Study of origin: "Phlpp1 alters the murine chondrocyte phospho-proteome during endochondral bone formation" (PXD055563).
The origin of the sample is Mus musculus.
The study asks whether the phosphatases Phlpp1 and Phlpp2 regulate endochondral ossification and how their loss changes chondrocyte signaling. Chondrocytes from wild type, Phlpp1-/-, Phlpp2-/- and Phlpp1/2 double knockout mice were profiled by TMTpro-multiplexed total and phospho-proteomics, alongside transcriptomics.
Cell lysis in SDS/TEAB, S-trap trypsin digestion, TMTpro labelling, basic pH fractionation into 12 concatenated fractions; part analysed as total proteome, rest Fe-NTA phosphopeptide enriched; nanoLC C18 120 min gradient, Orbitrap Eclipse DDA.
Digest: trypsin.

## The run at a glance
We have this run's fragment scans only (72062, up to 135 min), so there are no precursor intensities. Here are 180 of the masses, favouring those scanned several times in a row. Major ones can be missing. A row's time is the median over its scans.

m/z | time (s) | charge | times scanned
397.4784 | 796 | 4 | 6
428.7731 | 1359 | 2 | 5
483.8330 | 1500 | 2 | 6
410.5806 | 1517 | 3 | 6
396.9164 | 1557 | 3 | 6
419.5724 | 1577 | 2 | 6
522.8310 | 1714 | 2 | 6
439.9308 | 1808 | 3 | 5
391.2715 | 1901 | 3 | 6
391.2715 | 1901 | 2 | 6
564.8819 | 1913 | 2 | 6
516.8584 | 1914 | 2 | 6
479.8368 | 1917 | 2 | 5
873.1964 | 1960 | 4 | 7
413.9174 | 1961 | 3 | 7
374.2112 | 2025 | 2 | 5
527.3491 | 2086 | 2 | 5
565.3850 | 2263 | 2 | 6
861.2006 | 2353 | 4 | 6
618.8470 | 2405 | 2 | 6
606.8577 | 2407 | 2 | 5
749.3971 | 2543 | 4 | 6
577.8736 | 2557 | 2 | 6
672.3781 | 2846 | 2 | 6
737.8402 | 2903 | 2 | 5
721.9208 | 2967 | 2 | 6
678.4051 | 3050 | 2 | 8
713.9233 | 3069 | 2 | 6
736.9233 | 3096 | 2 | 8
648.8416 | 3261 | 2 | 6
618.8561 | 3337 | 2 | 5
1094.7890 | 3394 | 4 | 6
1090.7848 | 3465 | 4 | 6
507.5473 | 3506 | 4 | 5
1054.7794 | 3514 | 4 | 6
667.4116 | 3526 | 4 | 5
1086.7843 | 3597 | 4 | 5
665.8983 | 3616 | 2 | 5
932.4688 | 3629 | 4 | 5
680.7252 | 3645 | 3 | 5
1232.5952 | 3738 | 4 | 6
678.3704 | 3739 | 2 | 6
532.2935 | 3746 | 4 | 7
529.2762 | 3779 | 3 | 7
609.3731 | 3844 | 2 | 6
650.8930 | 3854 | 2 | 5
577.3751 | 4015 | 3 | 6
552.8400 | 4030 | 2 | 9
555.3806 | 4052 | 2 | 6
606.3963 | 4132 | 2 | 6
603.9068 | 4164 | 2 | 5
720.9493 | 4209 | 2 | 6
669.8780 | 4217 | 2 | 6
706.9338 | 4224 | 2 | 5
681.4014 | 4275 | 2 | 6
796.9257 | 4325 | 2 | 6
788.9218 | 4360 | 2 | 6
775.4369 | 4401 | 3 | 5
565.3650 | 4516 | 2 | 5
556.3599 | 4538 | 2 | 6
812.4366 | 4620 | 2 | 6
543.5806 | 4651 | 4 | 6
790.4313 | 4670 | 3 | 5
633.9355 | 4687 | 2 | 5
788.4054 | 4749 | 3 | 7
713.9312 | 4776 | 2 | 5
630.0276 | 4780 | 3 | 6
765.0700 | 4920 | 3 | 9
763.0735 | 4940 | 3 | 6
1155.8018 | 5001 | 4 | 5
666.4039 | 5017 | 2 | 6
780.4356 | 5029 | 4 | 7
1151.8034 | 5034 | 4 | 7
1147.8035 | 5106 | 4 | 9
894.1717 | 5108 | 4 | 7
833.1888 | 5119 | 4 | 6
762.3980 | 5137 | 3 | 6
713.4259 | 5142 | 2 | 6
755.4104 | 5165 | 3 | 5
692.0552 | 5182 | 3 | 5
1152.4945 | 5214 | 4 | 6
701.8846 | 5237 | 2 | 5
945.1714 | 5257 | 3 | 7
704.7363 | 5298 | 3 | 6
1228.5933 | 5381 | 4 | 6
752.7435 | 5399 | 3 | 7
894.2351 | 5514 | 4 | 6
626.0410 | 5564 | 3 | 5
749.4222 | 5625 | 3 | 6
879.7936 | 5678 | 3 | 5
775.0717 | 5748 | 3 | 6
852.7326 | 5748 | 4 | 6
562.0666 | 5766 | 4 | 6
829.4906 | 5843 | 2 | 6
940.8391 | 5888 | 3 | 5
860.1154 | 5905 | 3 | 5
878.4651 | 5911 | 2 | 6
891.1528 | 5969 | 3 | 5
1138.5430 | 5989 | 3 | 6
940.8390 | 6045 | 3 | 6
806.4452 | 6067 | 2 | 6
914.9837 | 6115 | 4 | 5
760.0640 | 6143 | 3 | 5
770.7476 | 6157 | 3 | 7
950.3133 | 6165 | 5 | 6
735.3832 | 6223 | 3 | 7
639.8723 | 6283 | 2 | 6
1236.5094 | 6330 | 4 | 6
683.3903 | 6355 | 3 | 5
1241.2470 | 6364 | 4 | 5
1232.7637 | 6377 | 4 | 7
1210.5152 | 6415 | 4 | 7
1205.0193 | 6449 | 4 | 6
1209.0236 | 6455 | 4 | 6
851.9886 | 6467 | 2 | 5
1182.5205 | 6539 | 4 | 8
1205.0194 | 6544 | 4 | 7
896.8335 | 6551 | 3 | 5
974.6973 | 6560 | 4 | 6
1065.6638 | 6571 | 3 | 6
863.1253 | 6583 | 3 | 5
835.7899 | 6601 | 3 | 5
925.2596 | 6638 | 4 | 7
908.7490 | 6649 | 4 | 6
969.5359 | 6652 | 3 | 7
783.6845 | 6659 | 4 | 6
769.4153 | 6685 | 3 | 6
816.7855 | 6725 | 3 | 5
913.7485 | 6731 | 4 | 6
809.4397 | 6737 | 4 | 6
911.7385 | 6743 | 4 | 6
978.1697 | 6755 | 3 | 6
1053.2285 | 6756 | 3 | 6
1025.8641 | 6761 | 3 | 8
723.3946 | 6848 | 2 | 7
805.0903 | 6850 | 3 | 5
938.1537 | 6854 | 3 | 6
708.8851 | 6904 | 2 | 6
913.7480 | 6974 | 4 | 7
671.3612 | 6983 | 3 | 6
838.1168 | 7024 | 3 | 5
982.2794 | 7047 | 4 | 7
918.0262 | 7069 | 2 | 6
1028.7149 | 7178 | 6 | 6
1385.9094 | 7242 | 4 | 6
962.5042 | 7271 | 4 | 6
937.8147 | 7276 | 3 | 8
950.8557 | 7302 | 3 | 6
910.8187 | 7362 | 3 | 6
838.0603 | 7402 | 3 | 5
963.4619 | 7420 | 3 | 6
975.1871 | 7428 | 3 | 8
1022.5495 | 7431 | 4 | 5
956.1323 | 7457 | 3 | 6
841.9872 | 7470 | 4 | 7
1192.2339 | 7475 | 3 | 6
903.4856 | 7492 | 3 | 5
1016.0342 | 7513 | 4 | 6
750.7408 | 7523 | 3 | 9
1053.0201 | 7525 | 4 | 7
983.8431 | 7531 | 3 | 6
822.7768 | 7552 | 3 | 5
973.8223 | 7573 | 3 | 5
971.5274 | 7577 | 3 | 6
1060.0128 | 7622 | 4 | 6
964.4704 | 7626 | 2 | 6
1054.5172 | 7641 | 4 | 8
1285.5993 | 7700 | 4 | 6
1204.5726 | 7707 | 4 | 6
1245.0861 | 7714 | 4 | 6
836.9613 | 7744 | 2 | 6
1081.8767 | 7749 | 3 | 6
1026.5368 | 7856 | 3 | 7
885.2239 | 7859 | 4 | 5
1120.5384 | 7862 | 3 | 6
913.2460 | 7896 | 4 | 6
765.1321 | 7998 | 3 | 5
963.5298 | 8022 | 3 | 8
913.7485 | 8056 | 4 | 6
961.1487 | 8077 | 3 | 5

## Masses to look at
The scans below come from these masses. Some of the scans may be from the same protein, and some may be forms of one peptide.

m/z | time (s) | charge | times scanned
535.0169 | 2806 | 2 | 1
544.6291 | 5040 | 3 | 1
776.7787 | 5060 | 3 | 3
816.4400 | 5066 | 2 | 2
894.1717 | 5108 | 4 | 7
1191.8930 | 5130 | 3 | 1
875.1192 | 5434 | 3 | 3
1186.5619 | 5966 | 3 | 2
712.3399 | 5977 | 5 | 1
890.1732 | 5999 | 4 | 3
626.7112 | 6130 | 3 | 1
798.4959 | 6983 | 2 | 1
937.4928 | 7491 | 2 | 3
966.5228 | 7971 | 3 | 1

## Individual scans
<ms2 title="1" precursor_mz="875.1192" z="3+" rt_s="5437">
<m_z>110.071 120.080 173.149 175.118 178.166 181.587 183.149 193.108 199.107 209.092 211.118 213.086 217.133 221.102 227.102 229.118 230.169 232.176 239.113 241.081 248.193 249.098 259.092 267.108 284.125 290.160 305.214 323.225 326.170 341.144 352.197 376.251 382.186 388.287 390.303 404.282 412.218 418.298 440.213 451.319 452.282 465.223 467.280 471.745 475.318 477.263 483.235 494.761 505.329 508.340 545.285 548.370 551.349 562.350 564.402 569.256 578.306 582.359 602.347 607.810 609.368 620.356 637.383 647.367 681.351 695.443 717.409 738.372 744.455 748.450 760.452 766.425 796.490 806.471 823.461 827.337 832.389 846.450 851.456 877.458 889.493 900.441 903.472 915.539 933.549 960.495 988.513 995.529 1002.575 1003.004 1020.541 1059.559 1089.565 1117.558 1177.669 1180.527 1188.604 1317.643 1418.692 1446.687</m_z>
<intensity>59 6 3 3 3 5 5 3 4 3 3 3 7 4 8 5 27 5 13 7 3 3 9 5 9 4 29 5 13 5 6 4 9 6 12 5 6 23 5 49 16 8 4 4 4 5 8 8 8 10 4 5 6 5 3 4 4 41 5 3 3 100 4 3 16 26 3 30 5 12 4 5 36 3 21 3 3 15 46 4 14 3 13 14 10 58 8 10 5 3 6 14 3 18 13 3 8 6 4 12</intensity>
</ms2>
Proposed peptide: [+304.2071]-LSDPEGGVEEEPFHTIMK[+304.2071]
Estimated probability: 0.90
Next best: n/a
Peak labels:
451.319	y1+ +K[+304.2071]
582.359	y2+ +M
695.443	y3+ +I
796.490	y4+ +T
933.549	y5+ +H
467.280	y5++
1177.669	y7+ +PF
418.298	b1+ +[+304.2071]-L
505.329	b2+ +S
620.356	b3+ +D
717.409	b4+ +P
846.450	b5+ +E
903.472	b6+ +G
960.495	b7+ +G
1059.559	b8+ +V
1188.604	b9+ +E
1317.643	b10+ +E
1446.687	b11+ +E
915.539	y5-H2O+
602.347	b3-H2O+
390.303	a1+
1418.692	a11+
199.107	int PE-CO
209.092	int PE-H2O
211.118	int HT-CO
213.086	int DP
221.102	int HT-H2O
227.102	int PE
229.118	int VE
239.113	int HT
241.081	int EE-H2O
259.092	int EE
284.125	int PEG
341.144	int PEGG
352.197	int HTI
382.186	int PFH
440.213	int PEGGV
483.235	int PFHT
569.256	int PEGGVE
110.071	immonium H
120.080	immonium F
305.214	tag ion

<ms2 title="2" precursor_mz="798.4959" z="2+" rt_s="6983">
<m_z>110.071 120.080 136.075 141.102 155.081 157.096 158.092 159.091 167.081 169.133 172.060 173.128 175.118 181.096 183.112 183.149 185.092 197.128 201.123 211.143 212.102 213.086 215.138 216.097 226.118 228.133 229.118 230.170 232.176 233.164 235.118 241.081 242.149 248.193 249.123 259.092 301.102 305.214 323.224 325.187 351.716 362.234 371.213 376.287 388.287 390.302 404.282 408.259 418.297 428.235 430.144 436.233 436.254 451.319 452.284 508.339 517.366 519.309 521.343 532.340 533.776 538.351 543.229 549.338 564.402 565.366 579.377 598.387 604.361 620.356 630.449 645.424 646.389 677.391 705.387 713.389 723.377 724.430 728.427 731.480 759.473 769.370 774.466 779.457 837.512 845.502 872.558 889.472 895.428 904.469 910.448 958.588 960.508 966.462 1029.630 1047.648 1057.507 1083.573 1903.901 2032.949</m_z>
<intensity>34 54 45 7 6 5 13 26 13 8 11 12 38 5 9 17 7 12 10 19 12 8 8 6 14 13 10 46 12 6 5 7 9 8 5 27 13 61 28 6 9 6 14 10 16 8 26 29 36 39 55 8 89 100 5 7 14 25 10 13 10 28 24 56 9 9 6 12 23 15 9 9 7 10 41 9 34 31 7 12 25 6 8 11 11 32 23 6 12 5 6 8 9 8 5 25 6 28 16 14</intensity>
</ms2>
Proposed peptide: [+304.2071]-MLPLIWSK[+304.2071]
Estimated probability: 0.99
Next best: n/a
Peak labels:
451.319	y1+ +K[+304.2071]
538.351	y2+ +S
724.430	y3+ +W
837.512	y4+ +I
1047.648	y6+ +PL
436.254	b1+ +[+304.2071]-M
549.338	b2+ +L
646.389	b3+ +P
759.473	b4+ +L
872.558	b5+ +I
1029.630	y6-H2O+
408.259	a1+
521.343	a2+
731.480	a4+
159.091	immonium W
305.214	tag ion

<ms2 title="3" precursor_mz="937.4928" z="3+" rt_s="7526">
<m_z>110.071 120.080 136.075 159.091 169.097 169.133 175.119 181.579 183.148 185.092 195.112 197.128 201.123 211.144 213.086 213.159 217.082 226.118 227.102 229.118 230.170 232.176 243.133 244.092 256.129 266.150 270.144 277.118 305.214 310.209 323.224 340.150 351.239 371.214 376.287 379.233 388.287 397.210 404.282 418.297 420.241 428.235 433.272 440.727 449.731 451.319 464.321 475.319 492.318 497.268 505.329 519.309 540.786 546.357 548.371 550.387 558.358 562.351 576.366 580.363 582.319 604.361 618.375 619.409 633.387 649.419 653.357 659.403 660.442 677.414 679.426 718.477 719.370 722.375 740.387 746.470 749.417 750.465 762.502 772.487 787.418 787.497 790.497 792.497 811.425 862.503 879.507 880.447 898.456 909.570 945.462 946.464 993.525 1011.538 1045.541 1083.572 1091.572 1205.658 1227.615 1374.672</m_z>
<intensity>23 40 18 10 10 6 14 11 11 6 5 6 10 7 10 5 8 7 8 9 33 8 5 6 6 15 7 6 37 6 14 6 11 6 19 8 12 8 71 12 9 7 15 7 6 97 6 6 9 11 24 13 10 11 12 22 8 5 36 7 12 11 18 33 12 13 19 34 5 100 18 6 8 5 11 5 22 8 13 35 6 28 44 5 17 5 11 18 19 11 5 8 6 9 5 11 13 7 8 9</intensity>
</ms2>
Proposed peptide: [+304.2071]-NYASASLSEFLSEEVEAEVK[+304.2071]
Estimated probability: 0.99
Next best: n/a
Peak labels:
451.319	y1+ +K[+304.2071]
550.387	y2+ +V
679.426	y3+ +E
750.465	y4+ +A
879.507	y5+ +E
582.319	b2+ +[+304.2071]-NY
653.357	b3+ +A
740.387	b4+ +S
811.425	b5+ +A
898.456	b6+ +S
1011.538	b7+ +L
1227.615	b9+ +SE
1374.672	b10+ +F
722.375	b4-H2O+
880.447	b6-H2O+
993.525	b7-H2O+
120.080	immonium F
136.075	immonium Y
305.214	tag ion
Looks chimeric with: [+304.2071]-DVVMLDNLPDLPPALLPAPAK[+304.2071] (3+), giving b2+ 519.309, b3+ 618.375, y3+ 619.409, b4+ 749.417, y5+ 787.497, b5+ 862.503, b7+ 1091.572

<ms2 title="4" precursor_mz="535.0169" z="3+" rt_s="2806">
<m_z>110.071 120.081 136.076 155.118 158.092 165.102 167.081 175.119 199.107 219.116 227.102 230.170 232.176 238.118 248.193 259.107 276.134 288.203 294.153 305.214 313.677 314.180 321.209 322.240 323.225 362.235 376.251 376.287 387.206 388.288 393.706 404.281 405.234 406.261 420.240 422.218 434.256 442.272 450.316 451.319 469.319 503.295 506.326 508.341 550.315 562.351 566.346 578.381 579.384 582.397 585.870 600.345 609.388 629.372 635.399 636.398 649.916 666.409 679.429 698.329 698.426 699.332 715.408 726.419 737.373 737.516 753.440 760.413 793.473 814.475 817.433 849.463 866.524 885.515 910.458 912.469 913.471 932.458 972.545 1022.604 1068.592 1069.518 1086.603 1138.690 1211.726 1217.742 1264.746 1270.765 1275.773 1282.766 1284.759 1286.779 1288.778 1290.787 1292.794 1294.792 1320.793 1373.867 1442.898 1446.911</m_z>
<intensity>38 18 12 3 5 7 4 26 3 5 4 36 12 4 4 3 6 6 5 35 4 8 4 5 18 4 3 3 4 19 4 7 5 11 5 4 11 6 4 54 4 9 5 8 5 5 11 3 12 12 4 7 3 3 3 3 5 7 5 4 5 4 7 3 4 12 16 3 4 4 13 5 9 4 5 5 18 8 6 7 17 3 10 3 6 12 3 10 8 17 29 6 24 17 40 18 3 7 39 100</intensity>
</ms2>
Proposed peptide: [+304.2071]-K[+304.2071]ISGTGK[+304.2071]
Estimated probability: 0.90
Next best: n/a
Peak labels:
451.319	y1+ +K[+304.2071]
508.341	y2+ +G
609.388	y3+ +T
666.409	y4+ +G
753.440	y5+ +S
866.524	y6+ +I
737.516	b1+ +[+304.2071]-K[+304.2071]
469.319	b3++ +IS
305.214	tag ion

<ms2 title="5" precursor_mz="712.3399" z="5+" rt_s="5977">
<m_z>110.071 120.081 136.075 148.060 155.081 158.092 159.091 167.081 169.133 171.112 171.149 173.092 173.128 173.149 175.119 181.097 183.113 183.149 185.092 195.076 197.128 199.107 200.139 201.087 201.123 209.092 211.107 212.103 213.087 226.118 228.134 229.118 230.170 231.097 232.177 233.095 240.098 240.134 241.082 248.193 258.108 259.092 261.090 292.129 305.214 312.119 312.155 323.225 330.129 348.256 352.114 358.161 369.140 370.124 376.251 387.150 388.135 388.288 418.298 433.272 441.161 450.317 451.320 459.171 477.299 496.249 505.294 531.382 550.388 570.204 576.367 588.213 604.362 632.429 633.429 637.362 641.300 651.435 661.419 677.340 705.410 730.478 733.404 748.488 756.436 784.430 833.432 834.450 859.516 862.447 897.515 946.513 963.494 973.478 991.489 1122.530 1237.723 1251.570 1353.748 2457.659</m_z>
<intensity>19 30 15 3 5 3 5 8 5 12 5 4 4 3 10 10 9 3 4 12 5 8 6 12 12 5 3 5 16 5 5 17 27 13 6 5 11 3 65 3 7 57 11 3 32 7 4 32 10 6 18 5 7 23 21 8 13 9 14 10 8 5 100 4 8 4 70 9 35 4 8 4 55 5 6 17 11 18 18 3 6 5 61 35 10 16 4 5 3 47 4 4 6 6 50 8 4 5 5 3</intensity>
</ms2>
Proposed peptide: [+304.2071]-AEVEEEMEEEEAEEEQVVEEEPTVK[+304.2071]
Estimated probability: 0.99
Next best: n/a
Peak labels:
451.320	y1+ +K[+304.2071]
550.388	y2+ +V
651.435	y3+ +T
748.488	y4+ +P
376.251	b1+ +[+304.2071]-A
505.294	b2+ +E
604.362	b3+ +V
733.404	b4+ +E
862.447	b5+ +E
991.489	b6+ +E
1122.530	b7+ +M
1251.570	b8+ +E
633.429	y3-H2O+
730.478	y4-H2O+
859.516	y5-H2O+
973.478	b6-H2O+
348.256	a1+
477.299	a2+
576.367	a3+
705.410	a4+
834.450	a5+
963.494	a6+
312.119	int EEA-H2O
330.129	int EEA
358.161	int EVE
369.140	int EEQ-H2O
370.124	int EEE-H2O
387.150	int EEQ
388.135	int EEE
459.171	int EEEA
305.214	tag ion

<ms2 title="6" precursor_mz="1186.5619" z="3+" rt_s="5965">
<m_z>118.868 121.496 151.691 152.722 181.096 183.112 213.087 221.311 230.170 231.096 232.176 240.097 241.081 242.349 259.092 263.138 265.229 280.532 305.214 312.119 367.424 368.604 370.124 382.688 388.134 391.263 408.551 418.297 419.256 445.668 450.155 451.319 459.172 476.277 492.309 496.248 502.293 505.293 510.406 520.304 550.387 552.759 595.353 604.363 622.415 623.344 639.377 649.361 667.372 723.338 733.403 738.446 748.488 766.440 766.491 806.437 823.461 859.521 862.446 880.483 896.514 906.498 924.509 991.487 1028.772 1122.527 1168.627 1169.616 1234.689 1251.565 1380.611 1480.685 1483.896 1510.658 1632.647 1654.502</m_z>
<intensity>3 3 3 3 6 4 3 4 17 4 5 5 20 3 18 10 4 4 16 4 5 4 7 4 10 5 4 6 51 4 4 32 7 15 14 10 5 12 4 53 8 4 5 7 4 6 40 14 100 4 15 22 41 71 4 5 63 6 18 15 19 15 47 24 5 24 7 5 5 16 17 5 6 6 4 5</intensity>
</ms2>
Same neutral mass as scan 5, at another charge and at about the same time. The peaks in common include scan 5's b4+, b5+, b6+, b7+, b8+, y1+, y2+ and y4+.
Proposed peptide: [+304.2071]-AEVEEEMEEEEAEEEQVVEEEPTVK[+304.2071]
Estimated probability: 0.99
Next best: n/a
Peak labels:
451.319	y1+ +K[+304.2071]
550.387	y2+ +V
748.488	y4+ +PT
1234.689	y8+
667.372	y9++ +V
505.293	b2+ +[+304.2071]-AE
604.363	b3+ +V
733.403	b4+ +E
862.446	b5+ +E
991.487	b6+ +E
1122.527	b7+ +M
1251.565	b8+ +E
1380.611	b9+ +E
859.521	y5-H2O+
370.124	int EEE-H2O
388.134	int EEE
459.172	int EEEA
305.214	tag ion

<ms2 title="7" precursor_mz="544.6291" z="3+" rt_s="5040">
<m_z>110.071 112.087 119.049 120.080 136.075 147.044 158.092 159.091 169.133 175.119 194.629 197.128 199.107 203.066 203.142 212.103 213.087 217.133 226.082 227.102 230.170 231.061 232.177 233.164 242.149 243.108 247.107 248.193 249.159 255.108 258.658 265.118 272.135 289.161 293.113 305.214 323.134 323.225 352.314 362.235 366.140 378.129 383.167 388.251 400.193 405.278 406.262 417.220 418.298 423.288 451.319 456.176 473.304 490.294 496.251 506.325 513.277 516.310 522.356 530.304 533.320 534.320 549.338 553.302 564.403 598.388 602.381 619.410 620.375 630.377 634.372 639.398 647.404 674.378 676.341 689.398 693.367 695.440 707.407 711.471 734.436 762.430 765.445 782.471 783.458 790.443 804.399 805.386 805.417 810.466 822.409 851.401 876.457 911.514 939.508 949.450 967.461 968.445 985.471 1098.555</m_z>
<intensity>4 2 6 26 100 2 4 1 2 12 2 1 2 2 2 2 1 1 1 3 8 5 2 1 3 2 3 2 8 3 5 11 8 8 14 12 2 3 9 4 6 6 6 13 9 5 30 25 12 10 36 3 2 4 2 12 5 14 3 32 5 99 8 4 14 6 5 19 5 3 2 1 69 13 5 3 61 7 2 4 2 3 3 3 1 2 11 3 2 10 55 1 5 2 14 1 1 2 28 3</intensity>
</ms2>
Proposed peptide: [+304.2071]-TQLYEYLQNR
Estimated probability: 0.99
Next best: n/a
Peak labels:
175.119	y1+ +R
289.161	y2+ +N
417.220	y3+ +Q
530.304	y4+ +L
693.367	y5+ +Y
822.409	y6+ +E
985.471	y7+ +Y
1098.555	y8+ +L
406.262	b1+ +[+304.2071]-T
534.320	b2+ +Q
647.404	b3+ +L
810.466	b4+ +Y
939.508	b5+ +E
158.092	y1-NH3+
272.135	y2-NH3+
400.193	y3-NH3+
513.277	y4-NH3+
676.341	y5-NH3+
804.399	y6-H2O+
805.386	y6-NH3+
967.461	y7-H2O+
968.445	y7-NH3+
516.310	b2-H2O+
630.377	b3-NH3+
506.325	a2+
619.410	a3+
782.471	a4+
911.514	a5+
242.149	int QL
243.108	int QN
265.118	int YE-CO
293.113	int YE
456.176	int YEY
112.087	immonium R-NH3
136.075	immonium Y
305.214	tag ion

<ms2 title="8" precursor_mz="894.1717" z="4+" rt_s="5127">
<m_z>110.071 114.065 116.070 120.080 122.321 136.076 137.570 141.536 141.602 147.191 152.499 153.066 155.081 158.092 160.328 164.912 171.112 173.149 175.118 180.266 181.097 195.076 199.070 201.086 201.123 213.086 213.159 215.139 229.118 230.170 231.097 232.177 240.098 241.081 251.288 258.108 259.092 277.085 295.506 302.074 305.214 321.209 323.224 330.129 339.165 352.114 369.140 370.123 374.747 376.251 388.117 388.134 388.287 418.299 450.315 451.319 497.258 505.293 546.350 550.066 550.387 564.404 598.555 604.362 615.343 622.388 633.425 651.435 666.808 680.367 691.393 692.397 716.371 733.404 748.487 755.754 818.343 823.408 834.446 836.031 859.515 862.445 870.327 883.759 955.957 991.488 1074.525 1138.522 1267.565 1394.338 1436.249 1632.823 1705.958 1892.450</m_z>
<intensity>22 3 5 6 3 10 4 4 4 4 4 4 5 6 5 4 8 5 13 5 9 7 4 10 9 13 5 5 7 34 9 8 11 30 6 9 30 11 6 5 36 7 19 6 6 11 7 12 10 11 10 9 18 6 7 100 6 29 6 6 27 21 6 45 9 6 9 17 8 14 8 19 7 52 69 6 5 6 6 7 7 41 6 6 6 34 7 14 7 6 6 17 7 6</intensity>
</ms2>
Compared with scan 6, the neutral mass is about 15.99 Da heavier. The peaks in common include scan 6's b2+, b3+, b4+, b5+, b6+, y1+, y2+ and y4+. Shifted by that mass: scan 6's b7+ to 1138.522, b8+ to 1267.565.
Proposed peptide: [+304.2071]-AEVEEEM[+15.9949]EEEEAEEEQVVEEEPTVK[+304.2071]
Estimated probability: 0.99
Next best: n/a
Peak labels:
451.319	y1+ +K[+304.2071]
550.387	y2+ +V
651.435	y3+ +T
748.487	y4+ +P
374.747	y4++
376.251	b1+ +[+304.2071]-A
505.293	b2+ +E
604.362	b3+ +V
733.404	b4+ +E
862.445	b5+ +E
991.488	b6+ +E
1138.522	b7+ +M[+15.9949]
1267.565	b8+ +E
633.425	y3-H2O+
859.515	y5-H2O+
1074.525	b7-CH4SO+
834.446	a5+
330.129	int EEA
370.123	int EEE-H2O
388.134	int EEE
305.214	tag ion

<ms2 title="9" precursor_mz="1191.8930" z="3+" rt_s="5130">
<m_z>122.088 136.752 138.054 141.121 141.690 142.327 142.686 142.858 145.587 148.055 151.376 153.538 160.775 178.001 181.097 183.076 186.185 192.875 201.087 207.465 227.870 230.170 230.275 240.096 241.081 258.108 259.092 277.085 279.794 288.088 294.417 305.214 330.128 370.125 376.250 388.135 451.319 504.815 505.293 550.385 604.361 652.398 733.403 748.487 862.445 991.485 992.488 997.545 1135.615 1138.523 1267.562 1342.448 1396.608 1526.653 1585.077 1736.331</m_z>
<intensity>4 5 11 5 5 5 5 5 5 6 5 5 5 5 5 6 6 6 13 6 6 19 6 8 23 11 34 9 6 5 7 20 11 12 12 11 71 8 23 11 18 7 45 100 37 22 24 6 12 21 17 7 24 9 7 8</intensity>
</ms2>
The same neutral mass as scan 8, in a different charge state and at about the same time. The peaks in common include scan 8's b4+, b5+, b6+, b7+, b8+, y1+, y2+ and y4+.
Proposed peptide: [+304.2071]-AEVEEEM[+15.9949]EEEEAEEEQVVEEEPTVK[+304.2071]
Estimated probability: 0.99
Next best: n/a
Peak labels:
451.319	y1+ +K[+304.2071]
550.385	y2+ +V
748.487	y4+ +PT
1135.615	y7+ +EEE
376.250	b1+ +[+304.2071]-A
505.293	b2+ +E
604.361	b3+ +V
733.403	b4+ +E
862.445	b5+ +E
991.485	b6+ +E
1138.523	b7+ +M[+15.9949]
1267.562	b8+ +E
1396.608	b9+ +E
183.076	int EA-H2O
201.087	int EA
240.096	int EQ-H2O
241.081	int EE-H2O
258.108	int EQ
259.092	int EE
277.085	int EM[+15.9949]
330.128	int EEA
370.125	int EEE-H2O
388.135	int EEE
305.214	tag ion
992.488	b6+ M+1

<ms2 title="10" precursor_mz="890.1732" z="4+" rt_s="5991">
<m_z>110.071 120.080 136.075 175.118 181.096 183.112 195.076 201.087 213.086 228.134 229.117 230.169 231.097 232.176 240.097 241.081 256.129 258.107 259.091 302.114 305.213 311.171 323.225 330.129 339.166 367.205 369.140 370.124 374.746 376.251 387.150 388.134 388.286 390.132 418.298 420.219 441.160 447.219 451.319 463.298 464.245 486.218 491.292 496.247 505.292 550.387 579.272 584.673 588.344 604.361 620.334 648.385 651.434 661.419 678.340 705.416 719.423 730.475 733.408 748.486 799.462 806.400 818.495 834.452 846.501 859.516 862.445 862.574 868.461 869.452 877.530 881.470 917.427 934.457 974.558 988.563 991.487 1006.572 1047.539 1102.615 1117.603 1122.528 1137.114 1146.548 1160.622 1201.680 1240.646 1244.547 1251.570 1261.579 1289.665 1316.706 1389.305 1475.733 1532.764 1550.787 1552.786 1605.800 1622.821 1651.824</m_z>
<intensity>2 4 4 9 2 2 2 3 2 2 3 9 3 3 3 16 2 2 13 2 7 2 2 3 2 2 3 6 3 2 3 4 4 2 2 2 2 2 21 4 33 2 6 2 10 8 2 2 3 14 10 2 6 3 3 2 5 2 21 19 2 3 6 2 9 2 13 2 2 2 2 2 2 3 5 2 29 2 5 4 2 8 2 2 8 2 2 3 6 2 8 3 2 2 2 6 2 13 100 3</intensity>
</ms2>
Same neutral mass as scan 6, in a different charge state and at about the same time. Shared peaks include scan 6's b4+, b5+, b6+, b7+, b8+, y1+, y2+ and y4+.
Proposed peptide: [+304.2071]-AEVEEEMEEEEAEEEQVVEEEPTVK[+304.2071]
Estimated probability: 0.99
Next best: n/a
Peak labels:
451.319	y1+ +K[+304.2071]
550.387	y2+ +V
651.434	y3+ +T
748.486	y4+ +P
374.746	y4++
877.530	y5+ +E
1006.572	y6+ +E
376.251	b1+ +[+304.2071]-A
505.292	b2+ +E
604.361	b3+ +V
733.408	b4+ +E
862.445	b5+ +E
991.487	b6+ +E
1122.528	b7+ +M
1251.570	b8+ +E
730.475	y4-H2O+
859.516	y5-H2O+
988.563	y6-H2O+
1117.603	y7-H2O+
834.452	a5+
330.129	int EEA
369.140	int EEQ-H2O
370.124	int EEE-H2O
387.150	int EEQ
388.134	int EEE
390.132	int EEM
486.218	int EEQV
305.213	tag ion
Looks chimeric with: [+304.2071]-WELLQQVDTSTR (2+), giving y1+ 175.118, y4+ 464.245, y5+ 579.272, b2+ 620.334, y6+ 678.340, y7+ 806.400, b4+ 846.501, y8+ 934.457, b5+ 974.558, y9+ 1047.539, b6+ 1102.615, y10+ 1160.622, b7+ 1201.680, y11+ 1289.665, b8+ 1316.706

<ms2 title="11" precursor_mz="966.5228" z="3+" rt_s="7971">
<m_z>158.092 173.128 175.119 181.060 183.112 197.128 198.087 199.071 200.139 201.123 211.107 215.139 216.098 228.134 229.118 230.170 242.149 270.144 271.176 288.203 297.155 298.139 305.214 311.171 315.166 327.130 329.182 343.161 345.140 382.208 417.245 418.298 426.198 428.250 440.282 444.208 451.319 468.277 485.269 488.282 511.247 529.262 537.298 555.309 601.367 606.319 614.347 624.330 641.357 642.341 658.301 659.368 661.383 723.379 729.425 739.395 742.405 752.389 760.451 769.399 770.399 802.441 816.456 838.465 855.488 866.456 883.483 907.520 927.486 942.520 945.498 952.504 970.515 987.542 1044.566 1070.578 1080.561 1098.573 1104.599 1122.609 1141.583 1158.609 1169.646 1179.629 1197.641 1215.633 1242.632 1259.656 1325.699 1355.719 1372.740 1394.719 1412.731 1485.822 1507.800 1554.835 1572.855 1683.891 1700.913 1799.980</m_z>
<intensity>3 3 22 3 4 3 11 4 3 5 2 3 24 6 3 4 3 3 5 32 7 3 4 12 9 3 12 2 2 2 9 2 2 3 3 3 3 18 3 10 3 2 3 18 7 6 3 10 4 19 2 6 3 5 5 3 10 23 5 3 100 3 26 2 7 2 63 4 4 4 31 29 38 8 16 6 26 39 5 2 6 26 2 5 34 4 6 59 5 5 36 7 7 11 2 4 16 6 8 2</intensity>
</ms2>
Proposed peptide: [+304.2071]-YSSQLSQVQSLITNVESQLAEIR
Estimated probability: 0.99
Next best: n/a
Peak labels:
175.119	y1+ +R
288.203	y2+ +I
417.245	y3+ +E
488.282	y4+ +A
601.367	y5+ +L
729.425	y6+ +Q
816.456	y7+ +S
945.498	y8+ +E
1044.566	y9+ +V
1158.609	y10+ +N
1259.656	y11+ +T
1372.740	y12+ +I
1485.822	y13+ +L
1572.855	y14+ +S
1700.913	y15+ +Q
1799.980	y16+ +V
1215.633	y22++
468.277	b1+ +[+304.2071]-Y
555.309	b2+ +S
642.341	b3+ +S
770.399	b4+ +Q
883.483	b5+ +L
970.515	b6+ +S
1098.573	b7+ +Q
1197.641	b8+ +V
1325.699	b9+ +Q
1412.731	b10+ +S
158.092	y1-NH3+
271.176	y2-NH3+
927.486	y8-H2O+
1141.583	y10-NH3+
1242.632	y11-NH3+
1355.719	y12-NH3+
1554.835	y14-H2O+
1683.891	y15-NH3+
537.298	b2-H2O+
624.330	b3-H2O+
752.389	b4-H2O+
866.456	b5-NH3+
952.504	b6-H2O+
1080.561	b7-H2O+
1179.629	b8-H2O+
1394.719	b10-H2O+
1507.800	b11-H2O+
440.282	a1+
614.347	a3+
742.405	a4+
855.488	a5+
942.520	a6+
1070.578	a7+
1169.646	a8+
173.128	int LS-CO
183.112	int LS-H2O
197.128	int IT-H2O
198.087	int SQ-H2O
200.139	int QV-CO
201.123	int LS
211.107	int VE-H2O
215.139	int IT
216.098	int SQ
228.134	int QV
229.118	int VE
242.149	int QL
297.155	int SQV-H2O
311.171	int SQL-H2O
315.166	int SQV
327.130	int ESQ-H2O
329.182	int SQL
343.161	int NVE
345.140	int ESQ
428.250	int LSQV
444.208	int TNVE
305.214	tag ion

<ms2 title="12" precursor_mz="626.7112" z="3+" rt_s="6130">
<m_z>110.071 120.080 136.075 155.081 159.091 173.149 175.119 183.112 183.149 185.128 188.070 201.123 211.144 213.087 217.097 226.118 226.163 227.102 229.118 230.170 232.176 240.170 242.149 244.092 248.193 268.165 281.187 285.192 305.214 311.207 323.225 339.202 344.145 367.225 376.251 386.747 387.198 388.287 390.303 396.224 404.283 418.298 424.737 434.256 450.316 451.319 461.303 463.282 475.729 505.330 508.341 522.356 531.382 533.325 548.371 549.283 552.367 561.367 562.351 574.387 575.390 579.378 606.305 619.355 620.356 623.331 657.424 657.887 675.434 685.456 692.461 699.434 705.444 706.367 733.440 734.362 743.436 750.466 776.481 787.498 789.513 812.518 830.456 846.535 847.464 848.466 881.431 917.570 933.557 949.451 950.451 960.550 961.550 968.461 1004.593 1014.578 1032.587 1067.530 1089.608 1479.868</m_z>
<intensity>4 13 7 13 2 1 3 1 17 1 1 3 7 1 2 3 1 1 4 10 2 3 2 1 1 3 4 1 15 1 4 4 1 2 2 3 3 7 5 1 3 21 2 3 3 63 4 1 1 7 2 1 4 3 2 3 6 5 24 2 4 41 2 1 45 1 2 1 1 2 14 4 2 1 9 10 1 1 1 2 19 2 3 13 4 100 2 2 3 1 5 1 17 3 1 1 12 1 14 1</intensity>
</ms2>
Proposed peptide: [+304.2071]-LSDIDLAGPLQK[+304.2071]
Estimated probability: 0.99
Next best: n/a
Peak labels:
451.319	y1+ +K[+304.2071]
226.163	y1++
579.378	y2+ +Q
692.461	y3+ +L
789.513	y4+ +P
846.535	y5+ +G
917.570	y6+ +A
418.298	b1+ +[+304.2071]-L
505.330	b2+ +S
620.356	b3+ +D
733.440	b4+ +I
848.466	b5+ +D
961.550	b6+ +L
1032.587	b7+ +A
1089.608	b8+ +G
561.367	y2-H2O+
562.351	y2-NH3+
675.434	y3-NH3+
386.747	y4-NH3++
830.456	b5-H2O+
1014.578	b7-H2O+
390.303	a1+
705.444	a4+
933.557	a6+
1004.593	a7+
155.081	int GP
183.149	int PL-CO
185.128	int LA
201.123	int DI-CO
211.144	int PL
226.118	int AGP
229.118	int DI
242.149	int LQ
268.165	int GPL
339.202	int PLQ
344.145	int DID
396.224	int GPLQ
305.214	tag ion

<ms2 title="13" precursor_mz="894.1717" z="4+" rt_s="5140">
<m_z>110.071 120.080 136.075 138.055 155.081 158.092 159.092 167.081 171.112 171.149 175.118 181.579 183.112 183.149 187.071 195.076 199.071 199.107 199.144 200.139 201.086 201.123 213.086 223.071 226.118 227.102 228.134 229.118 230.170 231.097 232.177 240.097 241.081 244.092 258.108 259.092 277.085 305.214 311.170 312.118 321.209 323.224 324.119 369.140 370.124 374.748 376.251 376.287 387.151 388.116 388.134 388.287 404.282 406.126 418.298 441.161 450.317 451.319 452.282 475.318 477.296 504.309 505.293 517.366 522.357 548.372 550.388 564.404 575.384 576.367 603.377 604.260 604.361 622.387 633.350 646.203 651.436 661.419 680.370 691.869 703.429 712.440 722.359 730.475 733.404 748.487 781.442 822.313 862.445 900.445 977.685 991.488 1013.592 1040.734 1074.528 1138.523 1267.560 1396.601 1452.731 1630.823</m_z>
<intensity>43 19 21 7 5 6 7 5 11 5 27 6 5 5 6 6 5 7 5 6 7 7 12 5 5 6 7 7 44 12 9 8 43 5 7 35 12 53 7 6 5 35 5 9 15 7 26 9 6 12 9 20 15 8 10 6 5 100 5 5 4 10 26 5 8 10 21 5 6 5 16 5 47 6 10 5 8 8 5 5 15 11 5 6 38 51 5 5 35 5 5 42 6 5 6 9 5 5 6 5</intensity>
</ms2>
Same precursor as scan 8 and at about the same time. Shared peaks include that scan's b6+, b7+, b8+, y1+, y2+, y3+, y4+ and y4++.
Proposed peptide: [+304.2071]-AEVEEEM[+15.9949]EEEEAEEEQVVEEEPTVK[+304.2071]
Estimated probability: 0.99
Next best: n/a
Peak labels:
451.319	y1+ +K[+304.2071]
550.388	y2+ +V
651.436	y3+ +T
748.487	y4+ +P
374.748	y4++
376.251	b1+ +[+304.2071]-A
505.293	b2+ +E
604.361	b3+ +V
733.404	b4+ +E
862.445	b5+ +E
991.488	b6+ +E
1138.523	b7+ +M[+15.9949]
1267.560	b8+ +E
1396.601	b9+ +E
730.475	y4-H2O+
1074.528	b7-CH4SO+
477.296	a2+
576.367	a3+
369.140	int EEQ-H2O
370.124	int EEE-H2O
387.151	int EEQ
388.116	int EEM[+15.9949]-H2O
388.134	int EEE
406.126	int EEM[+15.9949]
305.214	tag ion

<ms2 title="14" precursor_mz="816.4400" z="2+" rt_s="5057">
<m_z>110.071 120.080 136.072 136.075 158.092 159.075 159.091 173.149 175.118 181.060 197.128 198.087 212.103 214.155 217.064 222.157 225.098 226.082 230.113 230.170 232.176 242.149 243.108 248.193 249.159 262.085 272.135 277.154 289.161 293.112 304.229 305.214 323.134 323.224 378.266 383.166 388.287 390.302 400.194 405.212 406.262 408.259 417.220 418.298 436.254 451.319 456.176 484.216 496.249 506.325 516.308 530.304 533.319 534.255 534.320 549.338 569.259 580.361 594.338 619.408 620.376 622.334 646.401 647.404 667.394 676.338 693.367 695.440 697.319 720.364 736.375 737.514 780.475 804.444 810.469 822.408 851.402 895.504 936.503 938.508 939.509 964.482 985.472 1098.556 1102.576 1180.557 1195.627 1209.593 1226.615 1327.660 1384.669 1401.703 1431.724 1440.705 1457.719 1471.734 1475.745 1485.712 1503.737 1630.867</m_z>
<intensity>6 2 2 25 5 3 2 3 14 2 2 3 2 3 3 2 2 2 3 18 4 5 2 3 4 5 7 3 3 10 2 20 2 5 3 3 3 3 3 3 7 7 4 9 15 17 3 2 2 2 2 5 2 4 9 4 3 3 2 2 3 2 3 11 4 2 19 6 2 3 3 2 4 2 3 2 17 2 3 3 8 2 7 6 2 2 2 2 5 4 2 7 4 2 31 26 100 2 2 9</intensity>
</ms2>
Same neutral mass as scan 7, in a different charge state and at about the same time. The peaks in common include that scan's y1+, y2+, y3+, y4+, y5+, y6+, y7+ and y8+.
Proposed peptide: [+304.2071]-TQLYEYLQNR
Estimated probability: 0.99
Next best: n/a
Peak labels:
175.118	y1+ +R
289.161	y2+ +N
417.220	y3+ +Q
530.304	y4+ +L
693.367	y5+ +Y
822.408	y6+ +E
985.472	y7+ +Y
1098.556	y8+ +L
1226.615	y9+ +Q
406.262	b1+ +[+304.2071]-T
534.320	b2+ +Q
647.404	b3+ +L
810.469	b4+ +Y
939.509	b5+ +E
1102.576	b6+ +Y
158.092	y1-NH3+
272.135	y2-NH3+
400.194	y3-NH3+
676.338	y5-NH3+
1209.593	y9-NH3+
516.308	b2-H2O+
378.266	a1+
506.325	a2+
619.408	a3+
405.212	int QLY
456.176	int YEY
534.255	int QLYE
569.259	int LYEY
136.075	immonium Y
305.214	tag ion

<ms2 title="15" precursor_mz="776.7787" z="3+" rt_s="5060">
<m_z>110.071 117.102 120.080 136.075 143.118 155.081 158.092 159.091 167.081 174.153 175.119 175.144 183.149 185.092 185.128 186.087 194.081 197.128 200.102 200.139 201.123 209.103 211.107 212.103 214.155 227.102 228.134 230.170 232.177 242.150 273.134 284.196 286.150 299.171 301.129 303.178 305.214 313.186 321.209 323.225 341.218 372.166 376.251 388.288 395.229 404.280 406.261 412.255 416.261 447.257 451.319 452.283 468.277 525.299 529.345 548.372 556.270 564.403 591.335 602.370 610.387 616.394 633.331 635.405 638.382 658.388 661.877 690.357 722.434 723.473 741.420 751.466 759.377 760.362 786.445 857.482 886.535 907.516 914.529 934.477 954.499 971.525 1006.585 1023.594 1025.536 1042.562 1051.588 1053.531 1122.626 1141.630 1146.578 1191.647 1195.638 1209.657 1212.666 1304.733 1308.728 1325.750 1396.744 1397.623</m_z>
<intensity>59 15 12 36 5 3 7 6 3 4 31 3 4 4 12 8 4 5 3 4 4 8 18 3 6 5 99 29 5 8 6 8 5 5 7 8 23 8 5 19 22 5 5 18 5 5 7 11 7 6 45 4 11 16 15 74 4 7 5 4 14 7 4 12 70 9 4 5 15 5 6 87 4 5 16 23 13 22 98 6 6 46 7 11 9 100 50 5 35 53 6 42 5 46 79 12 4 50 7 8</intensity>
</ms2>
Proposed peptide: [+304.2071]-YGLIYHASLVGQSSPK[+304.2071]
Estimated probability: 0.99
Next best: n/a
Peak labels:
451.319	y1+ +K[+304.2071]
548.372	y2+ +P
635.405	y3+ +S
722.434	y4+ +S
907.516	y6+ +GQ
1006.585	y7+ +V
468.277	b1+ +[+304.2071]-Y
525.299	b2+ +G
638.382	b3+ +L
751.466	b4+ +I
914.529	b5+ +Y
1051.588	b6+ +H
1122.626	b7+ +A
1209.657	b8+ +S
661.877	b9++ +L
1191.647	b8-H2O+
1304.733	b9-H2O+
610.387	a3+
723.473	a4+
886.535	a5+
1023.594	a6+
158.092	int GQ-CO
167.081	int SP-H2O
185.092	int SP
186.087	int GQ
201.123	int SL
209.103	int HA
273.134	int YH-CO
284.196	int GLI
301.129	int YH
372.166	int YHA
447.257	int GLIY
110.071	immonium H
136.075	immonium Y
305.214	tag ion

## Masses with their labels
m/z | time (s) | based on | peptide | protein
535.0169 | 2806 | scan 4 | [+304.2071]-K[+304.2071]ISGTGK[+304.2071] | Nop58
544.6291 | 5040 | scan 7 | [+304.2071]-TQLYEYLQNR | Nop58
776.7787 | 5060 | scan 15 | [+304.2071]-YGLIYHASLVGQSSPK[+304.2071] | Nop58
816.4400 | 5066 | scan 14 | [+304.2071]-TQLYEYLQNR | Nop58
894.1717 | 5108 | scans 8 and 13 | [+304.2071]-AEVEEEM[+15.9949]EEEEAEEEQVVEEEPTVK[+304.2071] | Nop58
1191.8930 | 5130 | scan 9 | [+304.2071]-AEVEEEM[+15.9949]EEEEAEEEQVVEEEPTVK[+304.2071] | Nop58
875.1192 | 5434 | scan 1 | [+304.2071]-LSDPEGGVEEEPFHTIMK[+304.2071] | Ncapd2
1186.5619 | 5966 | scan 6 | [+304.2071]-AEVEEEMEEEEAEEEQVVEEEPTVK[+304.2071] | Nop58
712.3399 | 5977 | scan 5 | [+304.2071]-AEVEEEMEEEEAEEEQVVEEEPTVK[+304.2071] | Nop58
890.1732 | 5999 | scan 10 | [+304.2071]-AEVEEEMEEEEAEEEQVVEEEPTVK[+304.2071] | Nop58
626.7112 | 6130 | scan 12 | [+304.2071]-LSDIDLAGPLQK[+304.2071] | Ncapd2
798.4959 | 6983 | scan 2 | [+304.2071]-MLPLIWSK[+304.2071] | Ncapd2
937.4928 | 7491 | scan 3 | [+304.2071]-NYASASLSEFLSEEVEAEVK[+304.2071] | Nop58
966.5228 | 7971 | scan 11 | [+304.2071]-YSSQLSQVQSLITNVESQLAEIR | -

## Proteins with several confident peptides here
- Scans 1, 2 and 12: 3 peptides of Condensin complex subunit 1 (Ncapd2, Q8K2Z4). These scans cover residues 441-452, 668-675 and 1164-1181 of its 1392 residues.
- Scans 3, 4, 5, 6, 7, 8, 9, 10, 13, 14 and 15: 5 peptides of Nucleolar protein 58 (Nop58, Q6DFW4). These scans cover residues 216-235, 269-278, 338-353, 405-411 and 468-492 of its 536 residues.